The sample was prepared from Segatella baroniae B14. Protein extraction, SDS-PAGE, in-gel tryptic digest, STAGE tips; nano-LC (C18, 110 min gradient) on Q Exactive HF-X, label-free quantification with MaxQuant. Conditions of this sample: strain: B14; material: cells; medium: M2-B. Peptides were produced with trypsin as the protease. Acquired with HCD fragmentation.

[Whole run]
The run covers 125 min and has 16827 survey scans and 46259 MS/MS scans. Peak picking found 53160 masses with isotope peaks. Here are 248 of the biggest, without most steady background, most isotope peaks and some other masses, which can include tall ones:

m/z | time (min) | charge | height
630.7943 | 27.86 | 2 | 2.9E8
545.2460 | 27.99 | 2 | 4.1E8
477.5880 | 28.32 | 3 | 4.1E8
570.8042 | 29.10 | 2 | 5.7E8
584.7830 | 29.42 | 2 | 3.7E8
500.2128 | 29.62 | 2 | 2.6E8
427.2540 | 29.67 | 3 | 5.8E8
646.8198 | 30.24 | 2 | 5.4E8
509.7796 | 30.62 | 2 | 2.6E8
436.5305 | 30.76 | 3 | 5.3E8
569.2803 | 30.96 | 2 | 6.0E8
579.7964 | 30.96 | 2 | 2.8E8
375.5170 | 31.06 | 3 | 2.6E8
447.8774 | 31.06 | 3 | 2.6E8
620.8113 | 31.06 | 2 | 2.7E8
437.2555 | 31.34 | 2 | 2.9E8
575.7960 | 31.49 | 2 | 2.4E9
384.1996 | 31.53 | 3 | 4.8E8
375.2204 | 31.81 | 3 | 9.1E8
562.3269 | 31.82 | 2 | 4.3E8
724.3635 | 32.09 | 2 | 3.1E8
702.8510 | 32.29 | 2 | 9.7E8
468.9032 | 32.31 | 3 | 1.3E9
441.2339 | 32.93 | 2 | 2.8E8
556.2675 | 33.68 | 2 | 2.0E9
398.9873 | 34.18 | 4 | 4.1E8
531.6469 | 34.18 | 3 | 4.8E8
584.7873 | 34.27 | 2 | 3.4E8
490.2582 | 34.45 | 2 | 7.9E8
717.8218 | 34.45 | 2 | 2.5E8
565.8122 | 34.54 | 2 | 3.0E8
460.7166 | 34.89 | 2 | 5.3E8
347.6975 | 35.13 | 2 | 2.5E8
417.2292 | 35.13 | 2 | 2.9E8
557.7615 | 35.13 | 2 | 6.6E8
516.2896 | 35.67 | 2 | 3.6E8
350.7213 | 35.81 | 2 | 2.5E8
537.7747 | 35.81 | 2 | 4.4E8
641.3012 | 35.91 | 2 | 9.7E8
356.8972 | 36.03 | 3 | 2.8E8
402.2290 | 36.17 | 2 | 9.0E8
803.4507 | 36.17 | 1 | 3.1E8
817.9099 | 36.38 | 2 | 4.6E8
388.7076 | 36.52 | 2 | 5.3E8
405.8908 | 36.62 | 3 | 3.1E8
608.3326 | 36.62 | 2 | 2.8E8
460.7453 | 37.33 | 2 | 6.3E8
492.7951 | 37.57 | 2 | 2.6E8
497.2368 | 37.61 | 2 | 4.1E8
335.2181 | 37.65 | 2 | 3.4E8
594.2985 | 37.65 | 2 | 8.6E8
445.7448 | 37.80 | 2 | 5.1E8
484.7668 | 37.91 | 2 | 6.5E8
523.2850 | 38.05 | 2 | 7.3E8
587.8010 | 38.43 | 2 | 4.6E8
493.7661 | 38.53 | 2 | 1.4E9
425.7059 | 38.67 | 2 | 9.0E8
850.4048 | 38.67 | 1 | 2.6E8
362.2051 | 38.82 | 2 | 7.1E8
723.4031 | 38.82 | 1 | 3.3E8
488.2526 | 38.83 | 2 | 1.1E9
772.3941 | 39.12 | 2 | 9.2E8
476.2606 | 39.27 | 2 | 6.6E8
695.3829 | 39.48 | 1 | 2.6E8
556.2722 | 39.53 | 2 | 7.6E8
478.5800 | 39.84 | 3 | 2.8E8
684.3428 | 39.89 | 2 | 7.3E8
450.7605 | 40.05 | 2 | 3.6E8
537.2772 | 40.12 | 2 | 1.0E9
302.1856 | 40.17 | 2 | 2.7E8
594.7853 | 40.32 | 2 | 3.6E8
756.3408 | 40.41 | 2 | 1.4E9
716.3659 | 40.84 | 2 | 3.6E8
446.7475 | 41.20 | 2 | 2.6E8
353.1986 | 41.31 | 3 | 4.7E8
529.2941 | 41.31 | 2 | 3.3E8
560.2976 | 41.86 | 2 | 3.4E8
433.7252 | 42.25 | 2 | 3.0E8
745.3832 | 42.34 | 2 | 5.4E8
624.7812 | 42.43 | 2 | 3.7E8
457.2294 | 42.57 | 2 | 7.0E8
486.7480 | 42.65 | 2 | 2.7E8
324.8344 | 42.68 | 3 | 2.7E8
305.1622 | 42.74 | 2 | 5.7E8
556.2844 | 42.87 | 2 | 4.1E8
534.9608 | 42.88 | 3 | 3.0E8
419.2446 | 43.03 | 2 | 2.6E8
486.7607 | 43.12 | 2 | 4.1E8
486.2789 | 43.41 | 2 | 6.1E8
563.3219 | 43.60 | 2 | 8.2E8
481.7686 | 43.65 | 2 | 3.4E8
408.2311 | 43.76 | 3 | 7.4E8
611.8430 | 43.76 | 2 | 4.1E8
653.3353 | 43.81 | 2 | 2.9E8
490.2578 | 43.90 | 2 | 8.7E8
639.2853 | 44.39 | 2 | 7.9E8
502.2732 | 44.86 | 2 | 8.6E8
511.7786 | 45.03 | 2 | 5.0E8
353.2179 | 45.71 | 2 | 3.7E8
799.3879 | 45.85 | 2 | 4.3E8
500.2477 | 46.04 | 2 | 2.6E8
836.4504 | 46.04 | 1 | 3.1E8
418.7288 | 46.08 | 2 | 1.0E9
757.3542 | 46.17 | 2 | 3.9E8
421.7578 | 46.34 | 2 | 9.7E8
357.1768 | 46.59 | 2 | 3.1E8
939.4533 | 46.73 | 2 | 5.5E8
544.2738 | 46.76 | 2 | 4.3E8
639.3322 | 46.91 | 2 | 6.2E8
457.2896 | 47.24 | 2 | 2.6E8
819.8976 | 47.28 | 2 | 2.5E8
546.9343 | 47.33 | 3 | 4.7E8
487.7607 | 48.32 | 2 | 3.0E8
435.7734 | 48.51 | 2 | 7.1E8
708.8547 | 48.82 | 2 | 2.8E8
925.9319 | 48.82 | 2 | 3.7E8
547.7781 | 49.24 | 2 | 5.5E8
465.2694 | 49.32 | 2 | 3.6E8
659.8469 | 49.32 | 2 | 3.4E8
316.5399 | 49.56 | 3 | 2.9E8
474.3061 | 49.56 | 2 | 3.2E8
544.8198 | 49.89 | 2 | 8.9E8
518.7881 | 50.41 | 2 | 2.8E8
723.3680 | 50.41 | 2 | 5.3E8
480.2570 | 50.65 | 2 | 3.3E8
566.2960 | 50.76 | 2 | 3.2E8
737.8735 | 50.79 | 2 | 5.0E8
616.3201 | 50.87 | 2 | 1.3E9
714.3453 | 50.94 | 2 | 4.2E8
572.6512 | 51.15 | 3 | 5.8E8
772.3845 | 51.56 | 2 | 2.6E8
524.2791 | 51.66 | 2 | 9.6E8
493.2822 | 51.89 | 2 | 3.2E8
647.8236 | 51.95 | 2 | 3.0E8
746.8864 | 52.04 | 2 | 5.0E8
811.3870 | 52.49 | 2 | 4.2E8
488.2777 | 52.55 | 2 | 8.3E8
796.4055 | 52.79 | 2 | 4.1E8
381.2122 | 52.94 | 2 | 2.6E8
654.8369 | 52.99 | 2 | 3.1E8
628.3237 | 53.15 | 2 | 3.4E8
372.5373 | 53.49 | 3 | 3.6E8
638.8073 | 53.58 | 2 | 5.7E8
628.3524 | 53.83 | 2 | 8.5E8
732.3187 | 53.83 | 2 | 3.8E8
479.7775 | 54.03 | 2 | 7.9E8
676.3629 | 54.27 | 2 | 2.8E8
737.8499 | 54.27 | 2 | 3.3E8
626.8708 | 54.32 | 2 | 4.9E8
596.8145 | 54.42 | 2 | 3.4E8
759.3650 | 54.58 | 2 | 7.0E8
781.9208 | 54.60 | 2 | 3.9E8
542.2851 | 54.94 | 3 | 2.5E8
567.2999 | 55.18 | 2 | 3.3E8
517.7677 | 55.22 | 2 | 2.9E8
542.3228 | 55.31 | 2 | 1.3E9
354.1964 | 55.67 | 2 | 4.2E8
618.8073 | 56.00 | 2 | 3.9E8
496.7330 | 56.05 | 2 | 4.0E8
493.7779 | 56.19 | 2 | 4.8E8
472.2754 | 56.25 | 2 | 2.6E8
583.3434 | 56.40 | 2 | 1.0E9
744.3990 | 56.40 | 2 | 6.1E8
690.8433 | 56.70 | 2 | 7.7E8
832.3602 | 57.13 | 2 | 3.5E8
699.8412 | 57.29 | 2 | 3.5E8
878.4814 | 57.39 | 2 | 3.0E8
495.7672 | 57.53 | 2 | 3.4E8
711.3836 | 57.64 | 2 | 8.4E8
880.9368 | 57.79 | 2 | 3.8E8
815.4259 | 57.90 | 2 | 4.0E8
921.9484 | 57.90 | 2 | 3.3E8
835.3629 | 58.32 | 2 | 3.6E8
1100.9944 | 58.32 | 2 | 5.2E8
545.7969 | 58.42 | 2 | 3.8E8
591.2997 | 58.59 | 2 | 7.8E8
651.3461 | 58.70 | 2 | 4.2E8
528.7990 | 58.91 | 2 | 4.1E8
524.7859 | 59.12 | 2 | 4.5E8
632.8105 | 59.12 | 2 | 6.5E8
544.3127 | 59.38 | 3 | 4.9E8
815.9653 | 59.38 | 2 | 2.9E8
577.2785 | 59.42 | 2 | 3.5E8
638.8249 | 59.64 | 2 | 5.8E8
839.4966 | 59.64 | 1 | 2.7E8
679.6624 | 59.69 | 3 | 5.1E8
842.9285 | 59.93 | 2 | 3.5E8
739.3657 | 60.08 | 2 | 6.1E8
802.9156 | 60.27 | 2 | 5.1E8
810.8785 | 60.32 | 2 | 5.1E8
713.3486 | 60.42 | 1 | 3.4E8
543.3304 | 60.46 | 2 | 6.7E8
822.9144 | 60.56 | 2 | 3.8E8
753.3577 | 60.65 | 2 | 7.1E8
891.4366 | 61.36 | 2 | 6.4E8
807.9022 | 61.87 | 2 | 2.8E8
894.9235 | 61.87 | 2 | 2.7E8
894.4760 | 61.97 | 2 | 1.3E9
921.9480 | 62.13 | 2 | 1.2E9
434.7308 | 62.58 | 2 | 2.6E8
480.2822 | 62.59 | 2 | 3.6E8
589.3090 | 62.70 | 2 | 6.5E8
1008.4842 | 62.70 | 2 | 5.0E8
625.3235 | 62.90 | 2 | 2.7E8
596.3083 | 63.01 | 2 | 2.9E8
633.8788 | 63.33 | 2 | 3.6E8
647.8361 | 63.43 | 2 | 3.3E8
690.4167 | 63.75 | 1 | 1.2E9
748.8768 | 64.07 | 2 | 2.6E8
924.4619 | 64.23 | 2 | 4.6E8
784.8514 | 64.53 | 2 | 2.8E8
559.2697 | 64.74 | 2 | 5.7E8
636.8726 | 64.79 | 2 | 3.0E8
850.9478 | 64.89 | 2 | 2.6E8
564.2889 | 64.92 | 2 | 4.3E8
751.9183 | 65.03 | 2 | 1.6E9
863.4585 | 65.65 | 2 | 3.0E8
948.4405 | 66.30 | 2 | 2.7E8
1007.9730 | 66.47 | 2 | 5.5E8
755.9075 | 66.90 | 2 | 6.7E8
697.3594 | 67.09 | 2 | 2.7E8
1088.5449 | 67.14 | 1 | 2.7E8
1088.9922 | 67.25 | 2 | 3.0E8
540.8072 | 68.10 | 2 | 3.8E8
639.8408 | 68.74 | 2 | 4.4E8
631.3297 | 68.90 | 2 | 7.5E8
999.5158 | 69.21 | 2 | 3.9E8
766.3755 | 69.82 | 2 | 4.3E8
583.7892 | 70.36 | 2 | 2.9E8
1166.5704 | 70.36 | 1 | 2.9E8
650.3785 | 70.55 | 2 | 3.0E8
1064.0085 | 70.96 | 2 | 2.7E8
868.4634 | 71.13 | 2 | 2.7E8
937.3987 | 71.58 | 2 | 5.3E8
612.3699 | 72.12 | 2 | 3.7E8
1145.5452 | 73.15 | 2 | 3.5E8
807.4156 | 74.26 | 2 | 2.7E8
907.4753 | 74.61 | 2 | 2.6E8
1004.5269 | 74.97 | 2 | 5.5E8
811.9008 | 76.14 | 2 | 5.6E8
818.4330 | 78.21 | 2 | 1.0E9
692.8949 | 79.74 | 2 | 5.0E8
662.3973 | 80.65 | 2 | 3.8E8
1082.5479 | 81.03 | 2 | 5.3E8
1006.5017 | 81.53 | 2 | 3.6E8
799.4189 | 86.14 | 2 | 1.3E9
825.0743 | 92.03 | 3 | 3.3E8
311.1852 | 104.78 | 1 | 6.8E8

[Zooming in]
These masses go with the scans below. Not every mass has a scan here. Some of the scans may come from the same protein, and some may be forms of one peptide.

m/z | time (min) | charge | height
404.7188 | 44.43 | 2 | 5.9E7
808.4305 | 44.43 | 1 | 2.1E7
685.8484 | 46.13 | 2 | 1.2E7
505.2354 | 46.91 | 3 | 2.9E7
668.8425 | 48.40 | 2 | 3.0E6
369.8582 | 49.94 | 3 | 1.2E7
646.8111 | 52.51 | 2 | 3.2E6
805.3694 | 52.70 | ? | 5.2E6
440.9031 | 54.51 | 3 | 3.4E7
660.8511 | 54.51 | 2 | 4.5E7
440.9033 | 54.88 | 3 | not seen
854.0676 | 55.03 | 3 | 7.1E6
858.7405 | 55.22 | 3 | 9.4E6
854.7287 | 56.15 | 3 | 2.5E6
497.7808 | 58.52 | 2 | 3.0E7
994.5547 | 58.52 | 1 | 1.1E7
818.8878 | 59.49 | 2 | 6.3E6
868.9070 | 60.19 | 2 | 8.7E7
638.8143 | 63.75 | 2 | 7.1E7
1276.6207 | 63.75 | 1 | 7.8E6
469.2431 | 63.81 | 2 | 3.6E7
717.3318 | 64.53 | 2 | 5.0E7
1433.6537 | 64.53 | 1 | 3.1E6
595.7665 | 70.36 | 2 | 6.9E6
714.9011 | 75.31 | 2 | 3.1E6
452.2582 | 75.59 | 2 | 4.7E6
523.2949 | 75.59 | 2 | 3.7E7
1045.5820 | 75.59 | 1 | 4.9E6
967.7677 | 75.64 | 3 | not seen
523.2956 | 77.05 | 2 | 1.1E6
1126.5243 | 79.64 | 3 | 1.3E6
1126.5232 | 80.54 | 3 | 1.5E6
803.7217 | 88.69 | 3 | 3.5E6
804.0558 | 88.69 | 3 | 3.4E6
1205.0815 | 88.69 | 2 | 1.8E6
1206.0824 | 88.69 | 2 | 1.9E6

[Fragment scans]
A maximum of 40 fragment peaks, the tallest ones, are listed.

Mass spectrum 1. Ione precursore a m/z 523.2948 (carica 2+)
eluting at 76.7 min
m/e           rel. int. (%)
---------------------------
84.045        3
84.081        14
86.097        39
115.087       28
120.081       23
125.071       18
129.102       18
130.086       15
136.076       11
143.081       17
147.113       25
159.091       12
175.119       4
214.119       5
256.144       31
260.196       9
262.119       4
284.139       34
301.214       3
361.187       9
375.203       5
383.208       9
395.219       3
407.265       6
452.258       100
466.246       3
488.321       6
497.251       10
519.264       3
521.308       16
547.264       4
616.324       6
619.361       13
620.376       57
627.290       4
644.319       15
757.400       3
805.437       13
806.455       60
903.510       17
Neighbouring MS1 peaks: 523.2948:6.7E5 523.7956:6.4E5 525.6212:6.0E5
Possible sequences:
#1 AAPWVNFLK (confidence 99%)
Ions assigned: 84.081: imm(K-NH3); 86.097: imm(L/I); 115.087: a2; 120.081: imm(F); 125.071: b2-H2O; 129.102: y1-H2O; 130.086: y1-NH3; 143.081: b2; 147.113: y1; 159.091: imm(W); 214.119: int. VN; 256.144: int. PW-CO; 260.196: y2; 262.119: int. NF; 284.139: int. PW; 361.187: int. VNF; 375.203: int. NFL; 383.208: int. PWV; 395.219: y6-NH3^2+; 407.265: y3; 452.258: y7^2+; 497.251: int. PWVN; 521.308: y4; 547.264: int. WVNF; 620.376: y5; 644.319: int. PWVNF; 757.400: int. PWVNFL; 806.455: y6; 903.510: y7

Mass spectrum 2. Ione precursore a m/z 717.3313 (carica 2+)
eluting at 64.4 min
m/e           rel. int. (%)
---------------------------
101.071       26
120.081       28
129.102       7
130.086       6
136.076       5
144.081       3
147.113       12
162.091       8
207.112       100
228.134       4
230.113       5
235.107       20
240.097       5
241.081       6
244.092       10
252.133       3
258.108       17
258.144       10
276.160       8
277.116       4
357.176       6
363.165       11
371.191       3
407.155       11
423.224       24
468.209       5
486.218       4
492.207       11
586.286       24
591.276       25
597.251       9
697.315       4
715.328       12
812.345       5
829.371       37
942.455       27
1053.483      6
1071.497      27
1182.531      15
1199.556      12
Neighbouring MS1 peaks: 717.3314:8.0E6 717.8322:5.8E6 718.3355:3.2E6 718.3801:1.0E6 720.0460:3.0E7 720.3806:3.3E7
Possible sequences:
#1 SFQEINEYFEK (confidence 99%)
Ions assigned: 101.071: imm(Q); 120.081: imm(F); 129.102: y1-H2O; 130.086: y1-NH3; 136.076: imm(Y); 147.113: y1; 207.112: a2; 228.134: int. IN; 230.113: int. QE-CO; 235.107: b2; 240.097: int. QE-H2O; 244.092: int. NE; 258.108: int. QE; 258.144: y2-H2O; 277.116: int. FE; 357.176: int. EIN; 363.165: b3; 371.191: int. QEI; 407.155: int. NEY; 423.224: y3; 486.218: int. EINE; 492.207: b4; 586.286: y4; 591.276: y9-H2O^2+; 697.315: y5-H2O; 715.328: y5; 812.345: y6-NH3; 829.371: y6; 942.455: y7; 1053.483: y8-H2O; 1071.497: y8; 1182.531: y9-NH3; 1199.556: y9

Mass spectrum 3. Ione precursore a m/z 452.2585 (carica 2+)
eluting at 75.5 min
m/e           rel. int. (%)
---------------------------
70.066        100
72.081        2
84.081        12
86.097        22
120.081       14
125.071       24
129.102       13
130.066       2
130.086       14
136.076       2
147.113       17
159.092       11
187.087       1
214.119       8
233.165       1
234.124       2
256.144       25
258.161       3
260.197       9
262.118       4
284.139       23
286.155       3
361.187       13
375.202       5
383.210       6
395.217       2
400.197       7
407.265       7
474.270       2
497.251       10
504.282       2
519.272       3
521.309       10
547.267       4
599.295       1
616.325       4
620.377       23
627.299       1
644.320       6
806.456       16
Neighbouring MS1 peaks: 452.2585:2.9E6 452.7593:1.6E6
Against scan 1, this peptide measures about 142.07 Da lighter. Recurring here: that scan's y1, y2, y3, y4, y5 and y6.
Possible sequences:
#1 PWVNFLK (confidence 99%)
Ions assigned: 70.066: imm(P); 72.081: imm(V); 84.081: imm(K-NH3); 86.097: imm(L/I); 120.081: imm(F); 129.102: y1-H2O; 130.086: y1-NH3; 147.113: y1; 159.092: imm(W); 214.119: int. VN; 234.124: int. NF-CO; 256.144: a2; 258.161: int. WV-CO; 260.197: y2; 262.118: int. NF; 284.139: b2; 286.155: int. WV; 361.187: int. VNF; 375.202: int. NFL; 383.210: b3; 395.217: y6-NH3^2+; 400.197: int. WVN; 407.265: y3; 474.270: int. VNFL; 497.251: b4; 504.282: y4-NH3; 521.309: y4; 547.267: int. WVNF; 616.325: a5; 620.377: y5; 627.299: b5-NH3; 644.320: b5; 806.456: y6

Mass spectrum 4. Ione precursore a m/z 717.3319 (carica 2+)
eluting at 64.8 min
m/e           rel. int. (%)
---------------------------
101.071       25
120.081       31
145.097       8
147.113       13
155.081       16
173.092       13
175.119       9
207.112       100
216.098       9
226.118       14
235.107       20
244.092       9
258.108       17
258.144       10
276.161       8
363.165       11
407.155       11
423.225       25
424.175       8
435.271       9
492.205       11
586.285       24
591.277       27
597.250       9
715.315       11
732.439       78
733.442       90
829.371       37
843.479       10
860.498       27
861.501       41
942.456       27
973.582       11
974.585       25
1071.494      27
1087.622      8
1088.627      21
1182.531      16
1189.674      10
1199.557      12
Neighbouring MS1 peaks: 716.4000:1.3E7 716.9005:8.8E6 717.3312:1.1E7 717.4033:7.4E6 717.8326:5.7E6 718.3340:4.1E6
The same precursor as scan 2 and at about the same time. Shared peaks include that scan's b4, y1, y3, y4, y6, y7, y8 and y9.
Possible sequences:
#1 SFQEINEYFEK (confidence 99%)
Ions assigned: 101.071: imm(Q); 120.081: imm(F); 147.113: y1; 207.112: a2; 216.098: int. NE-CO; 235.107: b2; 244.092: int. NE; 258.108: int. QE; 258.144: y2-H2O; 363.165: b3; 407.155: int. NEY; 423.225: y3; 492.205: b4; 586.285: y4; 591.277: y9-H2O^2+; 829.371: y6; 942.456: y7; 1071.494: y8; 1182.531: y9-NH3; 1199.557: y9

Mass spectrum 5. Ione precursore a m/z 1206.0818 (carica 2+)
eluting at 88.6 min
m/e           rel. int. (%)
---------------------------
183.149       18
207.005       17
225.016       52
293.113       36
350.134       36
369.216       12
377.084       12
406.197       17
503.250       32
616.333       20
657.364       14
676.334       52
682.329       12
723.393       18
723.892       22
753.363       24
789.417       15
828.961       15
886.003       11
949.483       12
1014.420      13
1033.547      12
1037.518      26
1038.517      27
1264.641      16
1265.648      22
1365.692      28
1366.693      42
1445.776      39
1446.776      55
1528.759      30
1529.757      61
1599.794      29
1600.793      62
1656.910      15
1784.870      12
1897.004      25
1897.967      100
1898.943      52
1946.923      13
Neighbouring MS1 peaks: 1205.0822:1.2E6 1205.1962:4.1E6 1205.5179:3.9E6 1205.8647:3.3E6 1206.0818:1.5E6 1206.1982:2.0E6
Possible sequences:
#1 DAYYPSLAYTNINAVASSFWR picked at isotope +2 (confidence 75%)
#2 DAYYPSLAYTN(deam)INAVASSFWR picked at isotope +1 (confidence 15%)
Ions assigned (best match): 350.134: b3; 682.329: y5; 753.363: y6; 1037.518: y9; 1038.517: y9 13C; 1264.641: y11; 1265.648: y11 13C; 1365.692: y12; 1366.693: y12 13C; 1528.759: y13; 1529.757: y13 13C; 1599.794: y14; 1600.793: y14 13C

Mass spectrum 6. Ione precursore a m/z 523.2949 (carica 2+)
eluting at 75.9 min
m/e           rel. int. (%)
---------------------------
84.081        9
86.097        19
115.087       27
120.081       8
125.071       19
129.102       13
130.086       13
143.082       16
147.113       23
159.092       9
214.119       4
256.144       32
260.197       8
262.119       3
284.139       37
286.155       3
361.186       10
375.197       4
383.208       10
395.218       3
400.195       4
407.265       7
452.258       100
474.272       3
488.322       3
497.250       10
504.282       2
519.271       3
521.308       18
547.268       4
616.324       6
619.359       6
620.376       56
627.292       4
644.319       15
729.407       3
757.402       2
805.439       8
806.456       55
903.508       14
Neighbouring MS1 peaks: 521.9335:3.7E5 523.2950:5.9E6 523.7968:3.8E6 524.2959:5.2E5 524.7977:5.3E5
The same precursor as scan 1. The peaks in common include that scan's y1, y2, y3, y4, y5, y6, y7 and y7^2+.
Possible sequences:
#1 AAPWVNFLK (confidence 99%)
Ions assigned: 84.081: imm(K-NH3); 86.097: imm(L/I); 115.087: a2; 120.081: imm(F); 125.071: b2-H2O; 129.102: y1-H2O; 130.086: y1-NH3; 143.082: b2; 147.113: y1; 159.092: imm(W); 214.119: int. VN; 256.144: int. PW-CO; 260.197: y2; 262.119: int. NF; 284.139: int. PW; 286.155: int. WV; 361.186: int. VNF; 383.208: int. PWV; 395.218: y6-NH3^2+; 400.195: int. WVN; 407.265: y3; 452.258: y7^2+; 474.272: int. VNFL; 497.250: int. PWVN; 504.282: y4-NH3; 521.308: y4; 547.268: int. WVNF; 620.376: y5; 644.319: int. PWVNF; 757.402: int. PWVNFL; 806.456: y6; 903.508: y7

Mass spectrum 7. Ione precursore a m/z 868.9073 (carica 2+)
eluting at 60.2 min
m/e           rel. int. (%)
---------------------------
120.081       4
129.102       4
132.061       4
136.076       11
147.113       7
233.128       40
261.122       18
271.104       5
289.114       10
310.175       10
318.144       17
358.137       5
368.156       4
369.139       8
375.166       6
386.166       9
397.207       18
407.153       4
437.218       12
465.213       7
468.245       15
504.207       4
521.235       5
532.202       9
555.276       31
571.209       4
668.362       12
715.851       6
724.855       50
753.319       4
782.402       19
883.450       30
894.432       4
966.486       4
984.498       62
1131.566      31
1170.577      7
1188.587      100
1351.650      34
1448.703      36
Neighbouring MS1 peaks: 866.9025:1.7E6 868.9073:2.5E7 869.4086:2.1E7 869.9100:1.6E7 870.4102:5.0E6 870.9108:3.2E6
Possible sequences:
#1 SSNPYGFTTNLSASYK (confidence 99%)
Ions assigned: 120.081: imm(F); 129.102: y1-H2O; 136.076: imm(Y); 147.113: y1; 233.128: int. PY-CO; 261.122: int. PY; 271.104: b3-H2O; 289.114: b3; 310.175: y2; 318.144: int. PYG; 368.156: b4-H2O; 369.139: b4-NH3; 375.166: int. NPY; 386.166: b4; 397.207: y3; 465.213: int. PYGF; 468.245: y4; 532.202: b5-NH3; 555.276: y5; 668.362: y6; 715.851: y13-H2O^2+; 724.855: y13^2+; 753.319: b7; 782.402: y7; 883.450: y8; 966.486: y9-H2O; 984.498: y9; 1131.566: y10; 1170.577: y11-H2O; 1188.587: y11; 1351.650: y12; 1448.703: y13

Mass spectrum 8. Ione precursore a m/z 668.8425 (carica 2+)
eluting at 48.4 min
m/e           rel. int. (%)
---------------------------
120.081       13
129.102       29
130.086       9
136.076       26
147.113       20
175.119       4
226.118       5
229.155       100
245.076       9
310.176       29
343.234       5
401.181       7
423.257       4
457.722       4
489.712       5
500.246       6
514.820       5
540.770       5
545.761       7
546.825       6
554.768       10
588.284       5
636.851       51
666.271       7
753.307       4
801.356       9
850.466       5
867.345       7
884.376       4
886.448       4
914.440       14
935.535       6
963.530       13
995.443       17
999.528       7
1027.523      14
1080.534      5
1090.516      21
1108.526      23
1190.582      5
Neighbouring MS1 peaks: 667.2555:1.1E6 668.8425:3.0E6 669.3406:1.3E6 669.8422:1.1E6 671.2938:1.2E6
Possible sequences:
#1 DEVRPGM(ox)LIYK (confidence 90%)
Ions assigned: 129.102: y1-H2O; 130.086: y1-NH3; 136.076: imm(Y); 147.113: y1; 245.076: b2; 310.176: y2; 401.181: b7^2+; 423.257: y3; 457.722: b8^2+; 500.246: b4; 636.851: prec-CH4SO^2+; 801.356: b7; 886.448: a8; 914.440: b8; 963.530: b9-CH4SO; 999.528: a9; 1027.523: b9; 1190.582: b10

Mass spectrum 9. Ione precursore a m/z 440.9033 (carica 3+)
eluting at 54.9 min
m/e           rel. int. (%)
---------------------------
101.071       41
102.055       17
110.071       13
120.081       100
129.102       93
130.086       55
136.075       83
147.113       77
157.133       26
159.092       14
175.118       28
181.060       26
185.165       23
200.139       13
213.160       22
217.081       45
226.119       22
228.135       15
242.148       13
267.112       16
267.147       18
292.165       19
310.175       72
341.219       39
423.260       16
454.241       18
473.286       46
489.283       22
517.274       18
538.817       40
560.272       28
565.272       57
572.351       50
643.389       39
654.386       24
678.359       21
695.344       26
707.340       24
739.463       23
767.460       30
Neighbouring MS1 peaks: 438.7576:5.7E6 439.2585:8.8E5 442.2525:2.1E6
Compared with scan 8, this peptide measures about 15.98 Da lighter. Shared peaks include scan 8's y1, y2 and y3.
Possible sequences:
#1 DEVRPGMLIYK (confidence 99%)
Ions assigned: 102.055: imm(E); 129.102: y1-H2O; 130.086: y1-NH3; 136.075: imm(Y); 147.113: y1; 217.081: a2; 292.165: y2-H2O; 310.175: y2; 423.260: y3; 489.283: y8^2+; 538.817: y9^2+

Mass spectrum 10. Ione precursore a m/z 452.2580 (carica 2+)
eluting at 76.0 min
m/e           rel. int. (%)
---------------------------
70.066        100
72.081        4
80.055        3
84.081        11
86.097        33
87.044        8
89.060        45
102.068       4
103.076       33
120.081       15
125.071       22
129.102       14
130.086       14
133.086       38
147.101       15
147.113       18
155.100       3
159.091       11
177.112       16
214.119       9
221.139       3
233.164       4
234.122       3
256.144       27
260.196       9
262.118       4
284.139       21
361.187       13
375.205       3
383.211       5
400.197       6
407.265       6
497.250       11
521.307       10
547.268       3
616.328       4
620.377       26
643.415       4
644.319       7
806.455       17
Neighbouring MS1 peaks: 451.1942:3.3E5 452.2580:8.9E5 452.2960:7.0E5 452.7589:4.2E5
The same precursor as scan 3. The peaks in common include scan 3's b4, b5, y1, y2, y3, y4, y5 and y6.
Possible sequences:
#1 PWVNFLK (confidence 99%)
Ions assigned: 70.066: imm(P); 72.081: imm(V); 84.081: imm(K-NH3); 86.097: imm(L/I); 120.081: imm(F); 129.102: y1-H2O; 130.086: y1-NH3; 147.113: y1; 159.091: imm(W); 214.119: int. VN; 234.122: int. NF-CO; 256.144: a2; 260.196: y2; 262.118: int. NF; 284.139: b2; 361.187: int. VNF; 375.205: int. NFL; 383.211: b3; 400.197: int. WVN; 407.265: y3; 497.250: b4; 521.307: y4; 547.268: int. WVNF; 616.328: a5; 620.377: y5; 644.319: b5; 806.455: y6

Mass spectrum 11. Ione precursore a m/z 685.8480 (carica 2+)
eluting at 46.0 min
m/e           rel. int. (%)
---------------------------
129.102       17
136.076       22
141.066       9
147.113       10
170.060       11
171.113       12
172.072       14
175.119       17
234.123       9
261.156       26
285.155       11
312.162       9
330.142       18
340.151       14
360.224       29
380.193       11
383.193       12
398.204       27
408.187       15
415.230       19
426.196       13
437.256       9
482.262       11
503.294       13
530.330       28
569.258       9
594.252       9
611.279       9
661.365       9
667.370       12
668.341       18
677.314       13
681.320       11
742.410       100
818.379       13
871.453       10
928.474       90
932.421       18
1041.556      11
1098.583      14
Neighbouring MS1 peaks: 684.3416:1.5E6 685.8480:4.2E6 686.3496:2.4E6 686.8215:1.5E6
Possible sequences:
#1 GTNGLGEPDGIVNK (confidence 99%)
Ions assigned: 129.102: y1-H2O; 141.066: b2-H2O; 147.113: y1; 171.113: int. GL; 172.072: int. NG; 261.156: y2; 285.155: int. NGL; 330.142: b4; 360.224: y3; 383.193: int. PDGI; 426.196: b5-NH3; 482.262: int. PDGIV; 530.330: y5; 611.279: b7-H2O; 742.410: y7; 871.453: y8; 928.474: y9; 1041.556: y10; 1098.583: y11

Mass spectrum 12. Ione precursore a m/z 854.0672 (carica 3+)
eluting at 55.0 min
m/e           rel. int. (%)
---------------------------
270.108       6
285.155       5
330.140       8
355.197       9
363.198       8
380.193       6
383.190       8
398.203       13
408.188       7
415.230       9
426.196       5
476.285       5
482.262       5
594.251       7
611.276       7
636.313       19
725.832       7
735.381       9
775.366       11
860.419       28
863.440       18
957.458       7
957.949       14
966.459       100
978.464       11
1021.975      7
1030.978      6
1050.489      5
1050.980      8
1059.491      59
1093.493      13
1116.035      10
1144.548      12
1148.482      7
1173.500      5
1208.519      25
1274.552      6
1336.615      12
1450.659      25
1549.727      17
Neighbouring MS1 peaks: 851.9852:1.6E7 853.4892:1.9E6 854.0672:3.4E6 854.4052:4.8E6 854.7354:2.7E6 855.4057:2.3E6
Compared with scan 11, this peptide measures about 1189.50 Da heavier. The peaks in common include that scan's b4. Moved by the same mass: that scan's y1 to 1336.615 (y11 here), y2 to 1450.659 (y12 here), y3 to 1549.727 (y13 here).
Possible sequences:
#1 GTNGLGEPDGIVNKDDDQVC(cam)LSTR (confidence 99%)
Ions assigned: 270.108: int. PDG; 285.155: int. NGL; 330.140: b4; 363.198: y3; 383.190: int. PDGI; 426.196: b5-NH3; 476.285: y4; 482.262: int. PDGIV; 611.276: b7-H2O; 636.313: y5; 725.832: y12^2+; 735.381: y6; 775.366: y13^2+; 860.419: y15^2+; 863.440: y7; 957.458: y17-H2O^2+; 957.949: y17-NH3^2+; 966.459: y17^2+; 978.464: y8; 1021.975: y18-H2O^2+; 1030.978: y18^2+; 1050.489: y19-H2O^2+; 1050.980: y19-NH3^2+; 1059.491: y19^2+; 1093.493: y9; 1116.035: y20^2+; 1144.548: y21^2+; 1208.519: y10; 1336.615: y11; 1450.659: y12; 1549.727: y13

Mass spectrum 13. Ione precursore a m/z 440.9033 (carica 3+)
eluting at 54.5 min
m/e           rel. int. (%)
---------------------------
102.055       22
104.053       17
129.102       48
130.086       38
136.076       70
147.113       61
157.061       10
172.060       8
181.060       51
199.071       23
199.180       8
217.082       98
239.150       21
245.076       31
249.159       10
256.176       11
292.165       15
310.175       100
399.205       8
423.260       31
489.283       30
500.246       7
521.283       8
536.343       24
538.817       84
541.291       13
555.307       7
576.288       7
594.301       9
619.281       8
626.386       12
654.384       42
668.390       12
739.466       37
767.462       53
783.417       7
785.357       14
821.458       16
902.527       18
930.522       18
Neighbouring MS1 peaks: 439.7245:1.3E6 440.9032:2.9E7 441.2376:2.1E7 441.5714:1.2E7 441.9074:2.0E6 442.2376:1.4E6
The same precursor as scan 9 and at about the same time. The peaks in common include scan 9's y1, y2, y3, y8^2+ and y9^2+.
Possible sequences:
#1 DEVRPGMLIYK (confidence 99%)
Ions assigned: 102.055: imm(E); 104.053: imm(M); 129.102: y1-H2O; 130.086: y1-NH3; 136.076: imm(Y); 147.113: y1; 217.082: a2; 245.076: b2; 256.176: int. VR; 292.165: y2-H2O; 310.175: y2; 399.205: int. PGML; 423.260: y3; 489.283: y8^2+; 500.246: b4; 536.343: y4; 538.817: y9^2+; 785.357: b7; 821.458: y7

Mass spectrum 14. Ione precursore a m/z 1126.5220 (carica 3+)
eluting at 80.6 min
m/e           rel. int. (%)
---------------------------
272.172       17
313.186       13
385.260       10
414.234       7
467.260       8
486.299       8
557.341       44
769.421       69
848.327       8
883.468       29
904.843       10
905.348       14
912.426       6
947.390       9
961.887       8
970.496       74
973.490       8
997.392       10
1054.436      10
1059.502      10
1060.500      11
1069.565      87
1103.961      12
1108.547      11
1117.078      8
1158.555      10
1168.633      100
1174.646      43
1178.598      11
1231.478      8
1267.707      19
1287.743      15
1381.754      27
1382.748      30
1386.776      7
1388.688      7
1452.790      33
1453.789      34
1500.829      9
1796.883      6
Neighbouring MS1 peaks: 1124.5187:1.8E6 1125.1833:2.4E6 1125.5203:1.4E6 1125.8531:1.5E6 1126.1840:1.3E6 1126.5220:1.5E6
Possible sequences:
#1 DNASPWQWQQIYAQDASGGIVFGTSASTSSSK picked at isotope +3 (confidence 25%)
#2 DN(deam)ASPWQWQQIYAQDASGGIVFGTSASTSSSK picked at isotope +2 (confidence 20%)
Ions assigned (best match): 912.426: y10; 1059.502: y11; 1060.500: y11 13C; 1158.555: y12

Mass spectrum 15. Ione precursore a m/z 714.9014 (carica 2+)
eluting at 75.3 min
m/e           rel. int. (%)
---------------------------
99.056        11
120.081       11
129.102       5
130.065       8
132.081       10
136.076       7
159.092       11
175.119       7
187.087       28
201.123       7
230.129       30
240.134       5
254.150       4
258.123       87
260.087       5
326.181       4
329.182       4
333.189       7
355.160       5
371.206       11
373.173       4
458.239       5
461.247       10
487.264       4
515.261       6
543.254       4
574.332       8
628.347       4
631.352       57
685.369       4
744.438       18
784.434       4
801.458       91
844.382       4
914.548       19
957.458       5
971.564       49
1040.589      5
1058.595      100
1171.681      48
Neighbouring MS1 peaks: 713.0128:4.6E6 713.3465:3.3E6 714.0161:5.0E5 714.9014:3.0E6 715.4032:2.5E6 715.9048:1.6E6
Possible sequences:
#1 AWLSGLGIGIQSAR (confidence 99%)
Ions assigned: 159.092: imm(W); 175.119: y1; 201.123: int. LS; 230.129: a2; 258.123: b2; 329.182: int. IQS; 333.189: y3; 371.206: b3; 458.239: b4; 461.247: y4; 487.264: a5; 515.261: b5; 574.332: y5; 628.347: b6; 631.352: y6; 685.369: b7; 744.438: y7; 784.434: y8-NH3; 801.458: y8; 914.548: y9; 971.564: y10; 1040.589: y11-H2O; 1058.595: y11; 1171.681: y12

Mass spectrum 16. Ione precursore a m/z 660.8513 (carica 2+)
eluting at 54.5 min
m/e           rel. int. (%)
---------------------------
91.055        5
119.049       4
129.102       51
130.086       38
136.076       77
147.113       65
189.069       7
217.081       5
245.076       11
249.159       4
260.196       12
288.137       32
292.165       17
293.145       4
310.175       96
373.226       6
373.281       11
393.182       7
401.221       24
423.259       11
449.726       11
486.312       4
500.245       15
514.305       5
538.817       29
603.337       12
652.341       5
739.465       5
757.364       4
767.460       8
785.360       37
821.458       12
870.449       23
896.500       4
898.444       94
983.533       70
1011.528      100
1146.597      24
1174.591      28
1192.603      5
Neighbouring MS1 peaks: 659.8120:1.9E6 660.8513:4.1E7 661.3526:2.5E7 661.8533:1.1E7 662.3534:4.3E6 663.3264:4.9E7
Same neutral mass as scan 9, in a different charge state and at about the same time. Recurring here: that scan's y1, y2, y3 and y9^2+.
Possible sequences:
#1 DEVRPGMLIYK (confidence 99%)
Ions assigned: 129.102: y1-H2O; 130.086: y1-NH3; 136.076: imm(Y); 147.113: y1; 189.069: int. GM; 217.081: a2; 245.076: b2; 292.165: y2-H2O; 310.175: y2; 393.182: b7^2+; 423.259: y3; 449.726: b8^2+; 500.245: b4; 538.817: y9^2+; 603.337: y10^2+; 652.341: prec-NH3^2+; 757.364: a7; 785.360: b7; 821.458: y7; 870.449: a8; 898.444: b8; 983.533: a9; 1011.528: b9; 1146.597: a10; 1174.591: b10

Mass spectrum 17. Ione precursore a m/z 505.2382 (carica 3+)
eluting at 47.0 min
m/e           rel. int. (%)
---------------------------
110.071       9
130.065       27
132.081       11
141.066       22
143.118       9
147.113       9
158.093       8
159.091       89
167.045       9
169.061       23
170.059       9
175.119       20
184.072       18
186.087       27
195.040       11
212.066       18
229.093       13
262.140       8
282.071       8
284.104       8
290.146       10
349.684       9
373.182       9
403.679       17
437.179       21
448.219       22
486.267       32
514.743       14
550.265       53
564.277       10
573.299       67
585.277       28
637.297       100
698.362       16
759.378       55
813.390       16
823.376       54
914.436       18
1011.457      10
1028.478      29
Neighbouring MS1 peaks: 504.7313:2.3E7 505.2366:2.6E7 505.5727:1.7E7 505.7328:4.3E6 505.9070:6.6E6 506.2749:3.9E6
Possible sequences:
#1 NNSAVNTDIHWDK (confidence 99%)
Ions assigned: 110.071: imm(H); 147.113: y1; 159.091: imm(W); 212.066: b2-NH3; 229.093: b2; 262.140: y2; 349.684: y5^2+; 448.219: y3; 514.743: y8^2+; 564.277: y9^2+; 585.277: y4; 698.362: y5; 813.390: y6; 914.436: y7; 1011.457: y8-NH3; 1028.478: y8
Another precursor seems to contribute: ANWSLM(ox)DR/2 at m/z 504.73, with 175.119: y1; 186.087: b2; 290.146: y2; 437.179: y3; 550.265: y4; 637.297: y5; 823.376: y6

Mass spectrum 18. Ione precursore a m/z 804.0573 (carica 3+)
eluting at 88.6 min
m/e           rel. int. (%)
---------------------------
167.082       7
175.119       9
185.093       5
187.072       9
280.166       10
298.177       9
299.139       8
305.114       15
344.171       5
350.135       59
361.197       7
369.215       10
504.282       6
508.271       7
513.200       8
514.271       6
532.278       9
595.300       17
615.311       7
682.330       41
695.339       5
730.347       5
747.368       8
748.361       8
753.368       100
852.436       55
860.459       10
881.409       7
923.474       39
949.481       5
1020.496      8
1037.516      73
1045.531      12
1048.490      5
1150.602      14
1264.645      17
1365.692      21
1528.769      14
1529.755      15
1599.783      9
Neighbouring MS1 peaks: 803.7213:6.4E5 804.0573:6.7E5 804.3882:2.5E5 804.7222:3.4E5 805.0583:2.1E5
Possible sequences:
#1 DAYYPSLAYTNINAVASSFWR picked at isotope +1 (confidence 99%)
Ions assigned: 167.082: int. PS-H2O; 175.119: y1; 185.093: int. PS; 187.072: b2; 280.166: int. PSL-H2O; 298.177: int. PSL; 344.171: y2-NH3; 350.135: b3; 361.197: y2; 369.215: int. PSLA; 508.271: y3; 513.200: b4; 532.278: int. PSLAY; 595.300: y4; 682.330: y5; 753.368: y6; 852.436: y7; 881.409: b8; 923.474: y8; 1020.496: y9-NH3; 1037.516: y9; 1150.602: y10; 1264.645: y11; 1365.692: y12; 1528.769: y13; 1599.783: y14

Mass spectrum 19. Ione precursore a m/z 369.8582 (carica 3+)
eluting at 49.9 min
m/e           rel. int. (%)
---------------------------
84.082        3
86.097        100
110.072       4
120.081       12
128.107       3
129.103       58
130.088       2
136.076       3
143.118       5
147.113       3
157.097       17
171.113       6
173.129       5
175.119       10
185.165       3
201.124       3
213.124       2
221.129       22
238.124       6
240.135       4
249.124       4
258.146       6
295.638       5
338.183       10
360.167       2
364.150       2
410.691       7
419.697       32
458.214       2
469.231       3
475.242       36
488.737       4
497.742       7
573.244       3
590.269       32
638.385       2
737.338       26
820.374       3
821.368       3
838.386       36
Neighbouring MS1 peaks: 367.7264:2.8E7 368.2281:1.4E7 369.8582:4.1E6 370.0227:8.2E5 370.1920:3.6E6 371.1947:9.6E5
Possible sequences:
#1 LGVTFDHYR (confidence 99%)
Ions assigned: 86.097: imm(L/I); 110.072: imm(H); 120.081: imm(F); 129.103: int. GV-CO; 136.076: imm(Y); 143.118: a2; 157.097: int. GV; 171.113: b2; 173.129: int. VT-CO; 175.119: y1; 201.124: int. VT; 221.129: int. TF-CO; 238.124: y3^2+; 240.135: int. GVT-H2O; 249.124: int. TF; 258.146: int. GVT; 295.638: y4^2+; 338.183: y2; 360.167: y5-H2O^2+; 364.150: int. TFD; 410.691: y6-H2O^2+; 419.697: y6^2+; 458.214: y3-NH3; 469.231: y7^2+; 475.242: y3; 488.737: y8-H2O^2+; 497.742: y8^2+; 573.244: y4-NH3; 590.269: y4; 737.338: y5; 820.374: y6-H2O; 838.386: y6

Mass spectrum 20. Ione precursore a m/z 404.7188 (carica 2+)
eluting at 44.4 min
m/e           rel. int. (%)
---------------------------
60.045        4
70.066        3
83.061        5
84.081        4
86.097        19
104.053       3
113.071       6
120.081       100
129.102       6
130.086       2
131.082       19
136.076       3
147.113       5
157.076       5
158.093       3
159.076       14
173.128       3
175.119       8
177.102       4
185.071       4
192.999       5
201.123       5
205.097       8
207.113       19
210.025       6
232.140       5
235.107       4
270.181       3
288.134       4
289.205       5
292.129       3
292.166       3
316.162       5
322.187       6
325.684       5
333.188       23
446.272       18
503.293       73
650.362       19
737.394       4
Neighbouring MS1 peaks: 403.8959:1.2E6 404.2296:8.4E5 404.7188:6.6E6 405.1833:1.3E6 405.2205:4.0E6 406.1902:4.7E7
Possible sequences:
#1 ASFGLTGR (confidence 99%)
Ions assigned: 60.045: imm(S); 86.097: imm(L/I); 120.081: imm(F); 131.082: a2; 158.093: y1-NH3; 159.076: b2; 175.119: y1; 177.102: int. FG-CO; 205.097: int. FG; 207.113: int. SF-CO; 232.140: y2; 235.107: int. SF; 288.134: b3-H2O; 292.129: int. SFG; 316.162: y3-NH3; 325.684: y6^2+; 333.188: y3; 446.272: y4; 503.293: y5; 650.362: y6; 737.394: y7

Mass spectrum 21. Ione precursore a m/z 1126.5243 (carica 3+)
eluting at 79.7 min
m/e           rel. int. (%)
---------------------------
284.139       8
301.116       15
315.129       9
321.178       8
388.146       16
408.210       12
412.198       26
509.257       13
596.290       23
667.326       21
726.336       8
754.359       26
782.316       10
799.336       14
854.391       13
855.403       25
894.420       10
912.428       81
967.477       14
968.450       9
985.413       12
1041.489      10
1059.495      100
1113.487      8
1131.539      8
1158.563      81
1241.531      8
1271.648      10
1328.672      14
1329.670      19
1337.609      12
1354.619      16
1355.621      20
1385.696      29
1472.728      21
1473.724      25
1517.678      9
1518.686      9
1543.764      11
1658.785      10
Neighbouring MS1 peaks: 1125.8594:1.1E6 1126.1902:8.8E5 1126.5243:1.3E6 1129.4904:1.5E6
Possible sequences:
#1 DNASPWQWQQIYAQDASGGIVFGTSASTSSSK picked at isotope +3 (confidence 99%)
Ions assigned: 284.139: int. PW; 301.116: b3; 315.129: int. AQD; 321.178: y3; 388.146: b4; 408.210: y4; 412.198: int. PWQ; 509.257: y5; 596.290: y6; 667.326: y7; 726.336: int. PWQWQ; 754.359: y8; 782.316: b7-NH3; 799.336: b7; 854.391: int. PWQWQQ; 855.403: y9; 894.420: y10-H2O; 912.428: y10; 985.413: b8; 1041.489: y11-H2O; 1059.495: y11; 1113.487: b9; 1131.539: y23^2+; 1158.563: y12; 1241.531: b10; 1271.648: y13; 1328.672: y14; 1329.670: y14 13C; 1337.609: b11-NH3; 1354.619: b11; 1355.621: b11 13C; 1385.696: y15; 1472.728: y16; 1473.724: y16 13C; 1517.678: b12; 1518.686: b12 13C; 1543.764: y17; 1658.785: y18

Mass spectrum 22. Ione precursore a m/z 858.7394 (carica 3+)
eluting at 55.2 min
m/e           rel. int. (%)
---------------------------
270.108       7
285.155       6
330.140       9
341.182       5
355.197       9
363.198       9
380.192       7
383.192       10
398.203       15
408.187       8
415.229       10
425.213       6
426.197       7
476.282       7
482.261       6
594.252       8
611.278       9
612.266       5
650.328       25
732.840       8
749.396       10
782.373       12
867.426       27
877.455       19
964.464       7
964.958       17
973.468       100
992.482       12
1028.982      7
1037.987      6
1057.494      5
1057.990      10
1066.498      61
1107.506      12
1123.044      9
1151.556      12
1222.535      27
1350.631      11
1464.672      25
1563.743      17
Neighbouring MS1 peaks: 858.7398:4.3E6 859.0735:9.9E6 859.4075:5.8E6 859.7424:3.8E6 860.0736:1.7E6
Against scan 12, the neutral mass is about 14.02 Da heavier. The peaks in common include that scan's b4, y3 and y4. Shifted by that mass: scan 12's y5 to 650.328, y6 to 749.396, y7 to 877.455, y8 to 992.482, y9 to 1107.506.
Possible sequences:
#1 GTNGLGEPDGIVNKDDDQVC(pam)LSTR (confidence 90%)
Ions assigned: 270.108: int. PDG; 285.155: int. NGL; 330.140: b4; 363.198: y3; 383.192: int. PDGI; 425.213: b5-H2O; 426.197: b5-NH3; 476.282: y4; 482.261: int. PDGIV; 611.278: b7-H2O; 612.266: b7-NH3; 650.328: y5; 732.840: y12^2+; 749.396: y6; 782.373: y13^2+; 867.426: y15^2+; 877.455: y7; 964.464: y17-H2O^2+; 964.958: y17-NH3^2+; 973.468: y17^2+; 992.482: y8; 1028.982: y18-H2O^2+; 1037.987: y18^2+; 1057.494: y19-H2O^2+; 1057.990: y19-NH3^2+; 1066.498: y19^2+; 1107.506: y9; 1123.044: y20^2+; 1151.556: y21^2+; 1222.535: y10; 1350.631: y11; 1464.672: y12; 1563.743: y13

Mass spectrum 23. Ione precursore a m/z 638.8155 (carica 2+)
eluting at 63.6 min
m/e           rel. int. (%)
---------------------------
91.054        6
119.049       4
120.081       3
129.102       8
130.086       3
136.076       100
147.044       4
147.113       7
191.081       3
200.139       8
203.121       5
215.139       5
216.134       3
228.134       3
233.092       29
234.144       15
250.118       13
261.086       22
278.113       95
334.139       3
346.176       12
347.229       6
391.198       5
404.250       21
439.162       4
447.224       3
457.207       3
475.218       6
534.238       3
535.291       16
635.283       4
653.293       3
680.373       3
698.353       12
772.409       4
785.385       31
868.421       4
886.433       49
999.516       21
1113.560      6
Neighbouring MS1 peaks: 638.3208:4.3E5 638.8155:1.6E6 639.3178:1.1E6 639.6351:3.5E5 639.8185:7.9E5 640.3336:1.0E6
Possible sequences:
#1 YNITSYMGLSK (confidence 99%)
Ions assigned: 129.102: y1-H2O; 130.086: y1-NH3; 136.076: imm(Y); 147.113: y1; 200.139: int. NI-CO; 215.139: int. IT; 216.134: y2-H2O; 228.134: int. NI; 234.144: y2; 250.118: a2; 261.086: b2-NH3; 278.113: b2; 347.229: y3; 391.198: b3; 404.250: y4; 439.162: int. SYMG; 475.218: b4-NH3; 535.291: y5; 698.353: y6; 785.385: y7; 868.421: y8-H2O; 886.433: y8; 999.516: y9; 1113.560: y10

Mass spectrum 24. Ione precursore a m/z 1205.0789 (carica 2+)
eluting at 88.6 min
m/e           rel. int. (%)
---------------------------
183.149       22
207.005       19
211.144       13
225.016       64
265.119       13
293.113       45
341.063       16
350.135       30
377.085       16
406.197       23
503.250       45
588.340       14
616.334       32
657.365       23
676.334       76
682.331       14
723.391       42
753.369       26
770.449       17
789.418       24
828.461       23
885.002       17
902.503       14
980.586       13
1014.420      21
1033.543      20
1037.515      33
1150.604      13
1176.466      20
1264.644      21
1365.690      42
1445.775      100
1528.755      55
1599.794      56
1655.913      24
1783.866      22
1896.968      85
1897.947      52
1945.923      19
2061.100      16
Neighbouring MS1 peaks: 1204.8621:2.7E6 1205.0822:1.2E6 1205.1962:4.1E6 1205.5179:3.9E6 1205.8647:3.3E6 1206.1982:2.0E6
Possible sequences:
#1 DAYYPSLAYTNINAVASSFWR (confidence 99%)
Ions assigned: 350.135: b3; 682.331: y5; 753.369: y6; 1037.515: y9; 1150.604: y10; 1264.644: y11; 1365.690: y12; 1528.755: y13; 1599.794: y14; 1896.968: y17

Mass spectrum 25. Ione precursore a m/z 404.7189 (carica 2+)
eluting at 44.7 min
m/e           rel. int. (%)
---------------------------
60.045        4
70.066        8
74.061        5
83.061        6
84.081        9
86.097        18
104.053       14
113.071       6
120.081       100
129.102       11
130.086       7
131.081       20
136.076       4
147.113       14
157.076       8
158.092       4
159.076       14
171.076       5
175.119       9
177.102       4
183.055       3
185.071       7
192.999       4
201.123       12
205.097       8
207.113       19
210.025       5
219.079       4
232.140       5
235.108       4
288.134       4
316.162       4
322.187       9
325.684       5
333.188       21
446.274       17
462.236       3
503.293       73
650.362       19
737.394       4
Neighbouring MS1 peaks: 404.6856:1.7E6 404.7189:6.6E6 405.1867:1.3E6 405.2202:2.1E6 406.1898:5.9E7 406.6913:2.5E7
Same precursor as scan 20 and at about the same time. The peaks in common include that scan's y1, y2, y3, y4, y5, y6, y6^2+ and y7.
Possible sequences:
#1 ASFGLTGR (confidence 99%)
Ions assigned: 60.045: imm(S); 74.061: imm(T); 86.097: imm(L/I); 120.081: imm(F); 131.081: a2; 158.092: y1-NH3; 159.076: b2; 175.119: y1; 177.102: int. FG-CO; 205.097: int. FG; 207.113: int. SF-CO; 232.140: y2; 235.108: int. SF; 288.134: b3-H2O; 316.162: y3-NH3; 325.684: y6^2+; 333.188: y3; 446.274: y4; 503.293: y5; 650.362: y6; 737.394: y7

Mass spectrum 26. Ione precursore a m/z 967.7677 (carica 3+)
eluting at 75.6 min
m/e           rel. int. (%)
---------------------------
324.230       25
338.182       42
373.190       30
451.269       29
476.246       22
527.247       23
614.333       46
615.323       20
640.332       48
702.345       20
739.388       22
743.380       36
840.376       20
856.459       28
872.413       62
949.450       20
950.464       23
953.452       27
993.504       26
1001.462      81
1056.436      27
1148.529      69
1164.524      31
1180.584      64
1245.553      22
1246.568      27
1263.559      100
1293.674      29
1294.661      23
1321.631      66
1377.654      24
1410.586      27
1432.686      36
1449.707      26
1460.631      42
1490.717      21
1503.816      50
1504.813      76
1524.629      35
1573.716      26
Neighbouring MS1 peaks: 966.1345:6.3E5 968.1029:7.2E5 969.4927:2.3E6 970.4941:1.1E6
Possible sequences:
#1 IGINTGYSDNEVLNM(ox)DFEEEYIYR picked at isotope +1 (confidence 90%)
Ions assigned: 338.182: y2; 451.269: y3; 614.333: y4; 702.345: b7-NH3; 743.380: y5; 872.413: y6; 1001.462: y7; 1148.529: y8; 1164.524: b11; 1246.568: b12-NH3; 1263.559: y9; 1410.586: y10; 1460.631: y11-CH4SO; 1490.717: b14; 1524.629: y11; 1573.716: y12-CH4SO

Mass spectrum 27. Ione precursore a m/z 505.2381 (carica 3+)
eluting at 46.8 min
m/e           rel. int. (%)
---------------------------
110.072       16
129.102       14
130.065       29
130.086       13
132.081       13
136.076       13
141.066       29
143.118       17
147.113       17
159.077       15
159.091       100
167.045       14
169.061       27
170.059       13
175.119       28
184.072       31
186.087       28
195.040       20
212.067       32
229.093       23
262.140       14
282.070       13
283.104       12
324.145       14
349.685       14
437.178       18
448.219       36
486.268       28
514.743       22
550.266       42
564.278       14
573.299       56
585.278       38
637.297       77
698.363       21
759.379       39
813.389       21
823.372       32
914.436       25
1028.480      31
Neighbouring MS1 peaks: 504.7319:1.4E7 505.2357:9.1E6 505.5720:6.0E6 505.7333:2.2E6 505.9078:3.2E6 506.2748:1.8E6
The same precursor as scan 17 and at about the same time. Shared peaks include that scan's y4, y5, y5^2+, y6, y7, y8, y8^2+ and y9^2+.
Possible sequences:
#1 NNSAVNTDIHWDK (confidence 99%)
Ions assigned: 110.072: imm(H); 129.102: y1-H2O; 130.086: y1-NH3; 141.066: int. SA-H2O; 147.113: y1; 159.077: int. SA; 159.091: imm(W); 212.067: b2-NH3; 229.093: b2; 262.140: y2; 324.145: int. HW; 349.685: y5^2+; 448.219: y3; 514.743: y8^2+; 564.278: y9^2+; 585.278: y4; 698.363: y5; 813.389: y6; 914.436: y7; 1028.480: y8
Another precursor seems to contribute: ANWSLM(ox)DR/2 at m/z 504.73, with 175.119: y1; 186.087: b2; 437.178: y3; 550.266: y4; 637.297: y5; 823.372: y6

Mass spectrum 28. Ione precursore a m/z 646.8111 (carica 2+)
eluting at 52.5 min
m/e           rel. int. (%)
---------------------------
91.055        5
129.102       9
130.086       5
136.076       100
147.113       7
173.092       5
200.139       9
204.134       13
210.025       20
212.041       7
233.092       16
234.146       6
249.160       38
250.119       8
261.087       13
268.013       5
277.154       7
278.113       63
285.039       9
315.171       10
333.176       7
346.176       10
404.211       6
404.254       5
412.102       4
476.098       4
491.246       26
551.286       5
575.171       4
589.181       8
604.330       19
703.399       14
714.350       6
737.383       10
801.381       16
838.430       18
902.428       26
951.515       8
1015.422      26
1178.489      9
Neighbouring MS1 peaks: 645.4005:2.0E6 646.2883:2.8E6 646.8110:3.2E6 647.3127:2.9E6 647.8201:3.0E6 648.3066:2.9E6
Against scan 23, the neutral mass is about 15.99 Da heavier. The peaks in common include scan 23's b2, y1, y2 and y4. Moved by the same mass: that scan's y5 to 551.286, y6 to 714.350, y7 to 801.381, y8 to 902.428.
Possible sequences:
#1 YNITSYM(ox)GLSK (confidence 99%)
Ions assigned: 129.102: y1-H2O; 130.086: y1-NH3; 136.076: imm(Y); 147.113: y1; 234.146: y2; 250.119: a2; 261.087: b2-NH3; 278.113: b2; 404.254: y4; 551.286: y5; 714.350: y6; 737.383: y7-CH4SO; 801.381: y7; 838.430: y8-CH4SO; 902.428: y8; 951.515: y9-CH4SO

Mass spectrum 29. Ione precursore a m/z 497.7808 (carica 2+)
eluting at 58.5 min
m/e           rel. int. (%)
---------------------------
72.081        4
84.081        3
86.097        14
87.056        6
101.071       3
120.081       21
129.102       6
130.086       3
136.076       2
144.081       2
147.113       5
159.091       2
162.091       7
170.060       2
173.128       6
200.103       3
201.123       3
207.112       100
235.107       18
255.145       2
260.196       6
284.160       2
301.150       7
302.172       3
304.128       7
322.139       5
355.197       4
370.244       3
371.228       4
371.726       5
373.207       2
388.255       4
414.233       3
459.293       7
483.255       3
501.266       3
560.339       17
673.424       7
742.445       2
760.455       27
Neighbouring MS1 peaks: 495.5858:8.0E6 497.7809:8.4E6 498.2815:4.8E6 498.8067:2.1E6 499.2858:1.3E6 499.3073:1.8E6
Possible sequences:
#1 SFSLTAQLK (confidence 99%)
Ions assigned: 84.081: imm(K-NH3); 86.097: imm(L/I); 101.071: imm(Q); 120.081: imm(F); 129.102: y1-H2O; 130.086: y1-NH3; 147.113: y1; 173.128: int. SL-CO; 200.103: int. AQ; 201.123: int. SL; 207.112: a2; 235.107: b2; 260.196: y2; 284.160: int. SLT-H2O; 301.150: int. TAQ; 302.172: int. SLT; 304.128: b3-H2O; 322.139: b3; 370.244: y3-H2O; 371.228: y3-NH3; 371.726: y7-H2O^2+; 373.207: int. SLTA; 388.255: y3; 414.233: int. LTAQ; 459.293: y4; 560.339: y5; 673.424: y6; 742.445: y7-H2O; 760.455: y7

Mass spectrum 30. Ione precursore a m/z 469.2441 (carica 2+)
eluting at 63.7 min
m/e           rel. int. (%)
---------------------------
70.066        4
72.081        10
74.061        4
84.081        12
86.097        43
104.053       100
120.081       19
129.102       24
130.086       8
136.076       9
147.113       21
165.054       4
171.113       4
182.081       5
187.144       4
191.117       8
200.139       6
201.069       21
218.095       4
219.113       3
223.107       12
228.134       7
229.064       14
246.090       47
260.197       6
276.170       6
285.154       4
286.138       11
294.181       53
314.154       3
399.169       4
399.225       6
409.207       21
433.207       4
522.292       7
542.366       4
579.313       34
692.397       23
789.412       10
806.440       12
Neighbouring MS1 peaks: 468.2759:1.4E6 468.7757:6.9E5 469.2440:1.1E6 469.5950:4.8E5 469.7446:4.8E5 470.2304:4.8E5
Possible sequences:
#1 MNLGIDFK (confidence 99%)
Ions assigned: 84.081: imm(K-NH3); 86.097: imm(L/I); 104.053: imm(M); 120.081: imm(F); 129.102: y1-H2O; 130.086: y1-NH3; 147.113: y1; 171.113: int. LG; 200.139: int. NL-CO; 218.095: a2; 228.134: int. NL; 229.064: b2-NH3; 246.090: b2; 276.170: y2-H2O; 285.154: int. NLG; 286.138: int. GID; 294.181: y2; 399.169: b4-NH3; 399.225: int. LGID; 409.207: y3; 433.207: int. GIDF; 522.292: y4; 579.313: y5; 692.397: y6; 789.412: y7-NH3; 806.440: y7

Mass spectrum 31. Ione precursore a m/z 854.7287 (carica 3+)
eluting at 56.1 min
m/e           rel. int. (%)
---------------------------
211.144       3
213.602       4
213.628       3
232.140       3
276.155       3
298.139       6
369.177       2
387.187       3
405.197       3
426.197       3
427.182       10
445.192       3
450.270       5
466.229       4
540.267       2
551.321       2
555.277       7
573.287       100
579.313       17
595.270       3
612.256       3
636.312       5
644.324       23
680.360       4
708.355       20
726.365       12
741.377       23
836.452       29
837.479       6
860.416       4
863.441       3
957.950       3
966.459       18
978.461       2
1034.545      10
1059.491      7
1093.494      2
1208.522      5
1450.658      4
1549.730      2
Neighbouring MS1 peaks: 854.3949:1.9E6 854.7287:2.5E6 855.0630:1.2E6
Possible sequences:
#1 GTN(deam)GLGEPDGIVNKDDDQVC(cam)LSTR picked at isotope +1 (confidence 90%)
Ions assigned: 426.197: b5-H2O; 427.182: b5-NH3; 612.256: b7-H2O; 636.312: y5; 860.416: y15^2+; 863.441: y7; 957.950: y17-NH3^2+; 966.459: y17^2+; 978.461: y8; 1059.491: y19^2+; 1093.494: y9; 1208.522: y10; 1450.658: y12; 1549.730: y13

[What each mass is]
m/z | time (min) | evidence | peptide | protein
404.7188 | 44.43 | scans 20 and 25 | ASFGLTGR | TonB-dependent receptor, plug (D8DW13)
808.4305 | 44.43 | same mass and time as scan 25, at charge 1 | ASFGLTGR | TonB-dependent receptor, plug (D8DW13)
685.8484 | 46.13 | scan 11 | GTNGLGEPDGIVNK | TonB-dependent receptor, plug (D8DW13)
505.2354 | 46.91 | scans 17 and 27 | NNSAVNTDIHWDK | TonB-dependent receptor, plug (D8DW13)
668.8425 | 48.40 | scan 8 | DEVRPGM(ox)LIYK | TonB-dependent receptor, plug (D8DW13)
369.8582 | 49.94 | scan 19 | LGVTFDHYR | TonB-dependent receptor, plug (D8DW13)
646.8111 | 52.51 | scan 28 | YNITSYM(ox)GLSK | TonB-dependent receptor, plug (D8DW13)
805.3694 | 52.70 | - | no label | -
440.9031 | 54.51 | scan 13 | DEVRPGMLIYK | TonB-dependent receptor, plug (D8DW13)
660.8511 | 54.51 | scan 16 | DEVRPGMLIYK | TonB-dependent receptor, plug (D8DW13)
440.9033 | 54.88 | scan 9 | DEVRPGMLIYK | TonB-dependent receptor, plug (D8DW13)
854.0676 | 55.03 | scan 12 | GTNGLGEPDGIVNKDDDQVC(cam)LSTR | TonB-dependent receptor, plug (D8DW13)
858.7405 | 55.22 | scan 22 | GTNGLGEPDGIVNKDDDQVC(pam)LSTR | TonB-dependent receptor, plug (D8DW13)
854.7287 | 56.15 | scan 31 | GTN(deam)GLGEPDGIVNKDDDQVC(cam)LSTR picked at isotope +1 | TonB-dependent receptor, plug (D8DW13)
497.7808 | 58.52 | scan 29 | SFSLTAQLK | TonB-dependent receptor, plug (D8DW13)
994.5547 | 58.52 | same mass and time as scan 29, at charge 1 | SFSLTAQLK | TonB-dependent receptor, plug (D8DW13)
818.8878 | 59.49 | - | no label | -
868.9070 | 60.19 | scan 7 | SSNPYGFTTNLSASYK | TonB-dependent receptor, plug (D8DW13)
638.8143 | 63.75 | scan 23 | YNITSYMGLSK | TonB-dependent receptor, plug (D8DW13)
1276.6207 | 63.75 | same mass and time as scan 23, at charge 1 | YNITSYMGLSK | TonB-dependent receptor, plug (D8DW13)
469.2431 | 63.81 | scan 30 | MNLGIDFK | TonB-dependent receptor, plug (D8DW13)
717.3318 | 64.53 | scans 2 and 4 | SFQEINEYFEK | TonB-dependent receptor, plug (D8DW13)
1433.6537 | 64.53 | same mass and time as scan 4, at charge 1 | SFQEINEYFEK | TonB-dependent receptor, plug (D8DW13)
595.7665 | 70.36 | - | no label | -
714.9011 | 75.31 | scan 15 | AWLSGLGIGIQSAR | TonB-dependent receptor, plug (D8DW13)
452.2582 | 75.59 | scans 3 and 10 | PWVNFLK | TonB-dependent receptor, plug (D8DW13)
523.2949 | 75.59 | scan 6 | AAPWVNFLK | TonB-dependent receptor, plug (D8DW13)
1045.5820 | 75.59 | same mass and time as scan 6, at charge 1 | AAPWVNFLK | TonB-dependent receptor, plug (D8DW13)
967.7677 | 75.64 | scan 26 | IGINTGYSDNEVLNM(ox)DFEEEYIYR picked at isotope +1 | TonB-dependent receptor, plug (D8DW13)
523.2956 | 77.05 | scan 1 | AAPWVNFLK | TonB-dependent receptor, plug (D8DW13)
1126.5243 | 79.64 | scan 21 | DNASPWQWQQIYAQDASGGIVFGTSASTSSSK picked at isotope +3 | TonB-dependent receptor, plug (D8DW13)
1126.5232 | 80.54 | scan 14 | DNASPWQWQQIYAQDASGGIVFGTSASTSSSK picked at isotope +3 (only a guess) | TonB-dependent receptor, plug (D8DW13), if the peptide is right
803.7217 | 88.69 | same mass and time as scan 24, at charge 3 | DAYYPSLAYTNINAVASSFWR | TonB-dependent receptor, plug (D8DW13)
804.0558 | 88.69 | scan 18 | DAYYPSLAYTNINAVASSFWR picked at isotope +1 | TonB-dependent receptor, plug (D8DW13)
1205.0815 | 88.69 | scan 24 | DAYYPSLAYTNINAVASSFWR | TonB-dependent receptor, plug (D8DW13)
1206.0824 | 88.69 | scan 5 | DAYYPSLAYTNINAVASSFWR picked at isotope +2 (uncertain) | TonB-dependent receptor, plug (D8DW13)

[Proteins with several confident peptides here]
- Scans 1, 2, 3, 4, 5, 6, 7, 8, 9, 10, 11, 12, 13, 15, 16, 17, 18, 19, 20, 21, 22, 23, 24, 25, 26, 27, 28, 29, 30 and 31: 17 peptides of TonB-dependent receptor, plug (PBR_1734, D8DW13, Segatella baroniae). These scans cover residues 591-599, 602-641, 648-660, 664-671, 677-685, 738-761, 784-816, 820-868, 923-943 and 963-976 of its 1019 residues. Scan 14 may belong here too.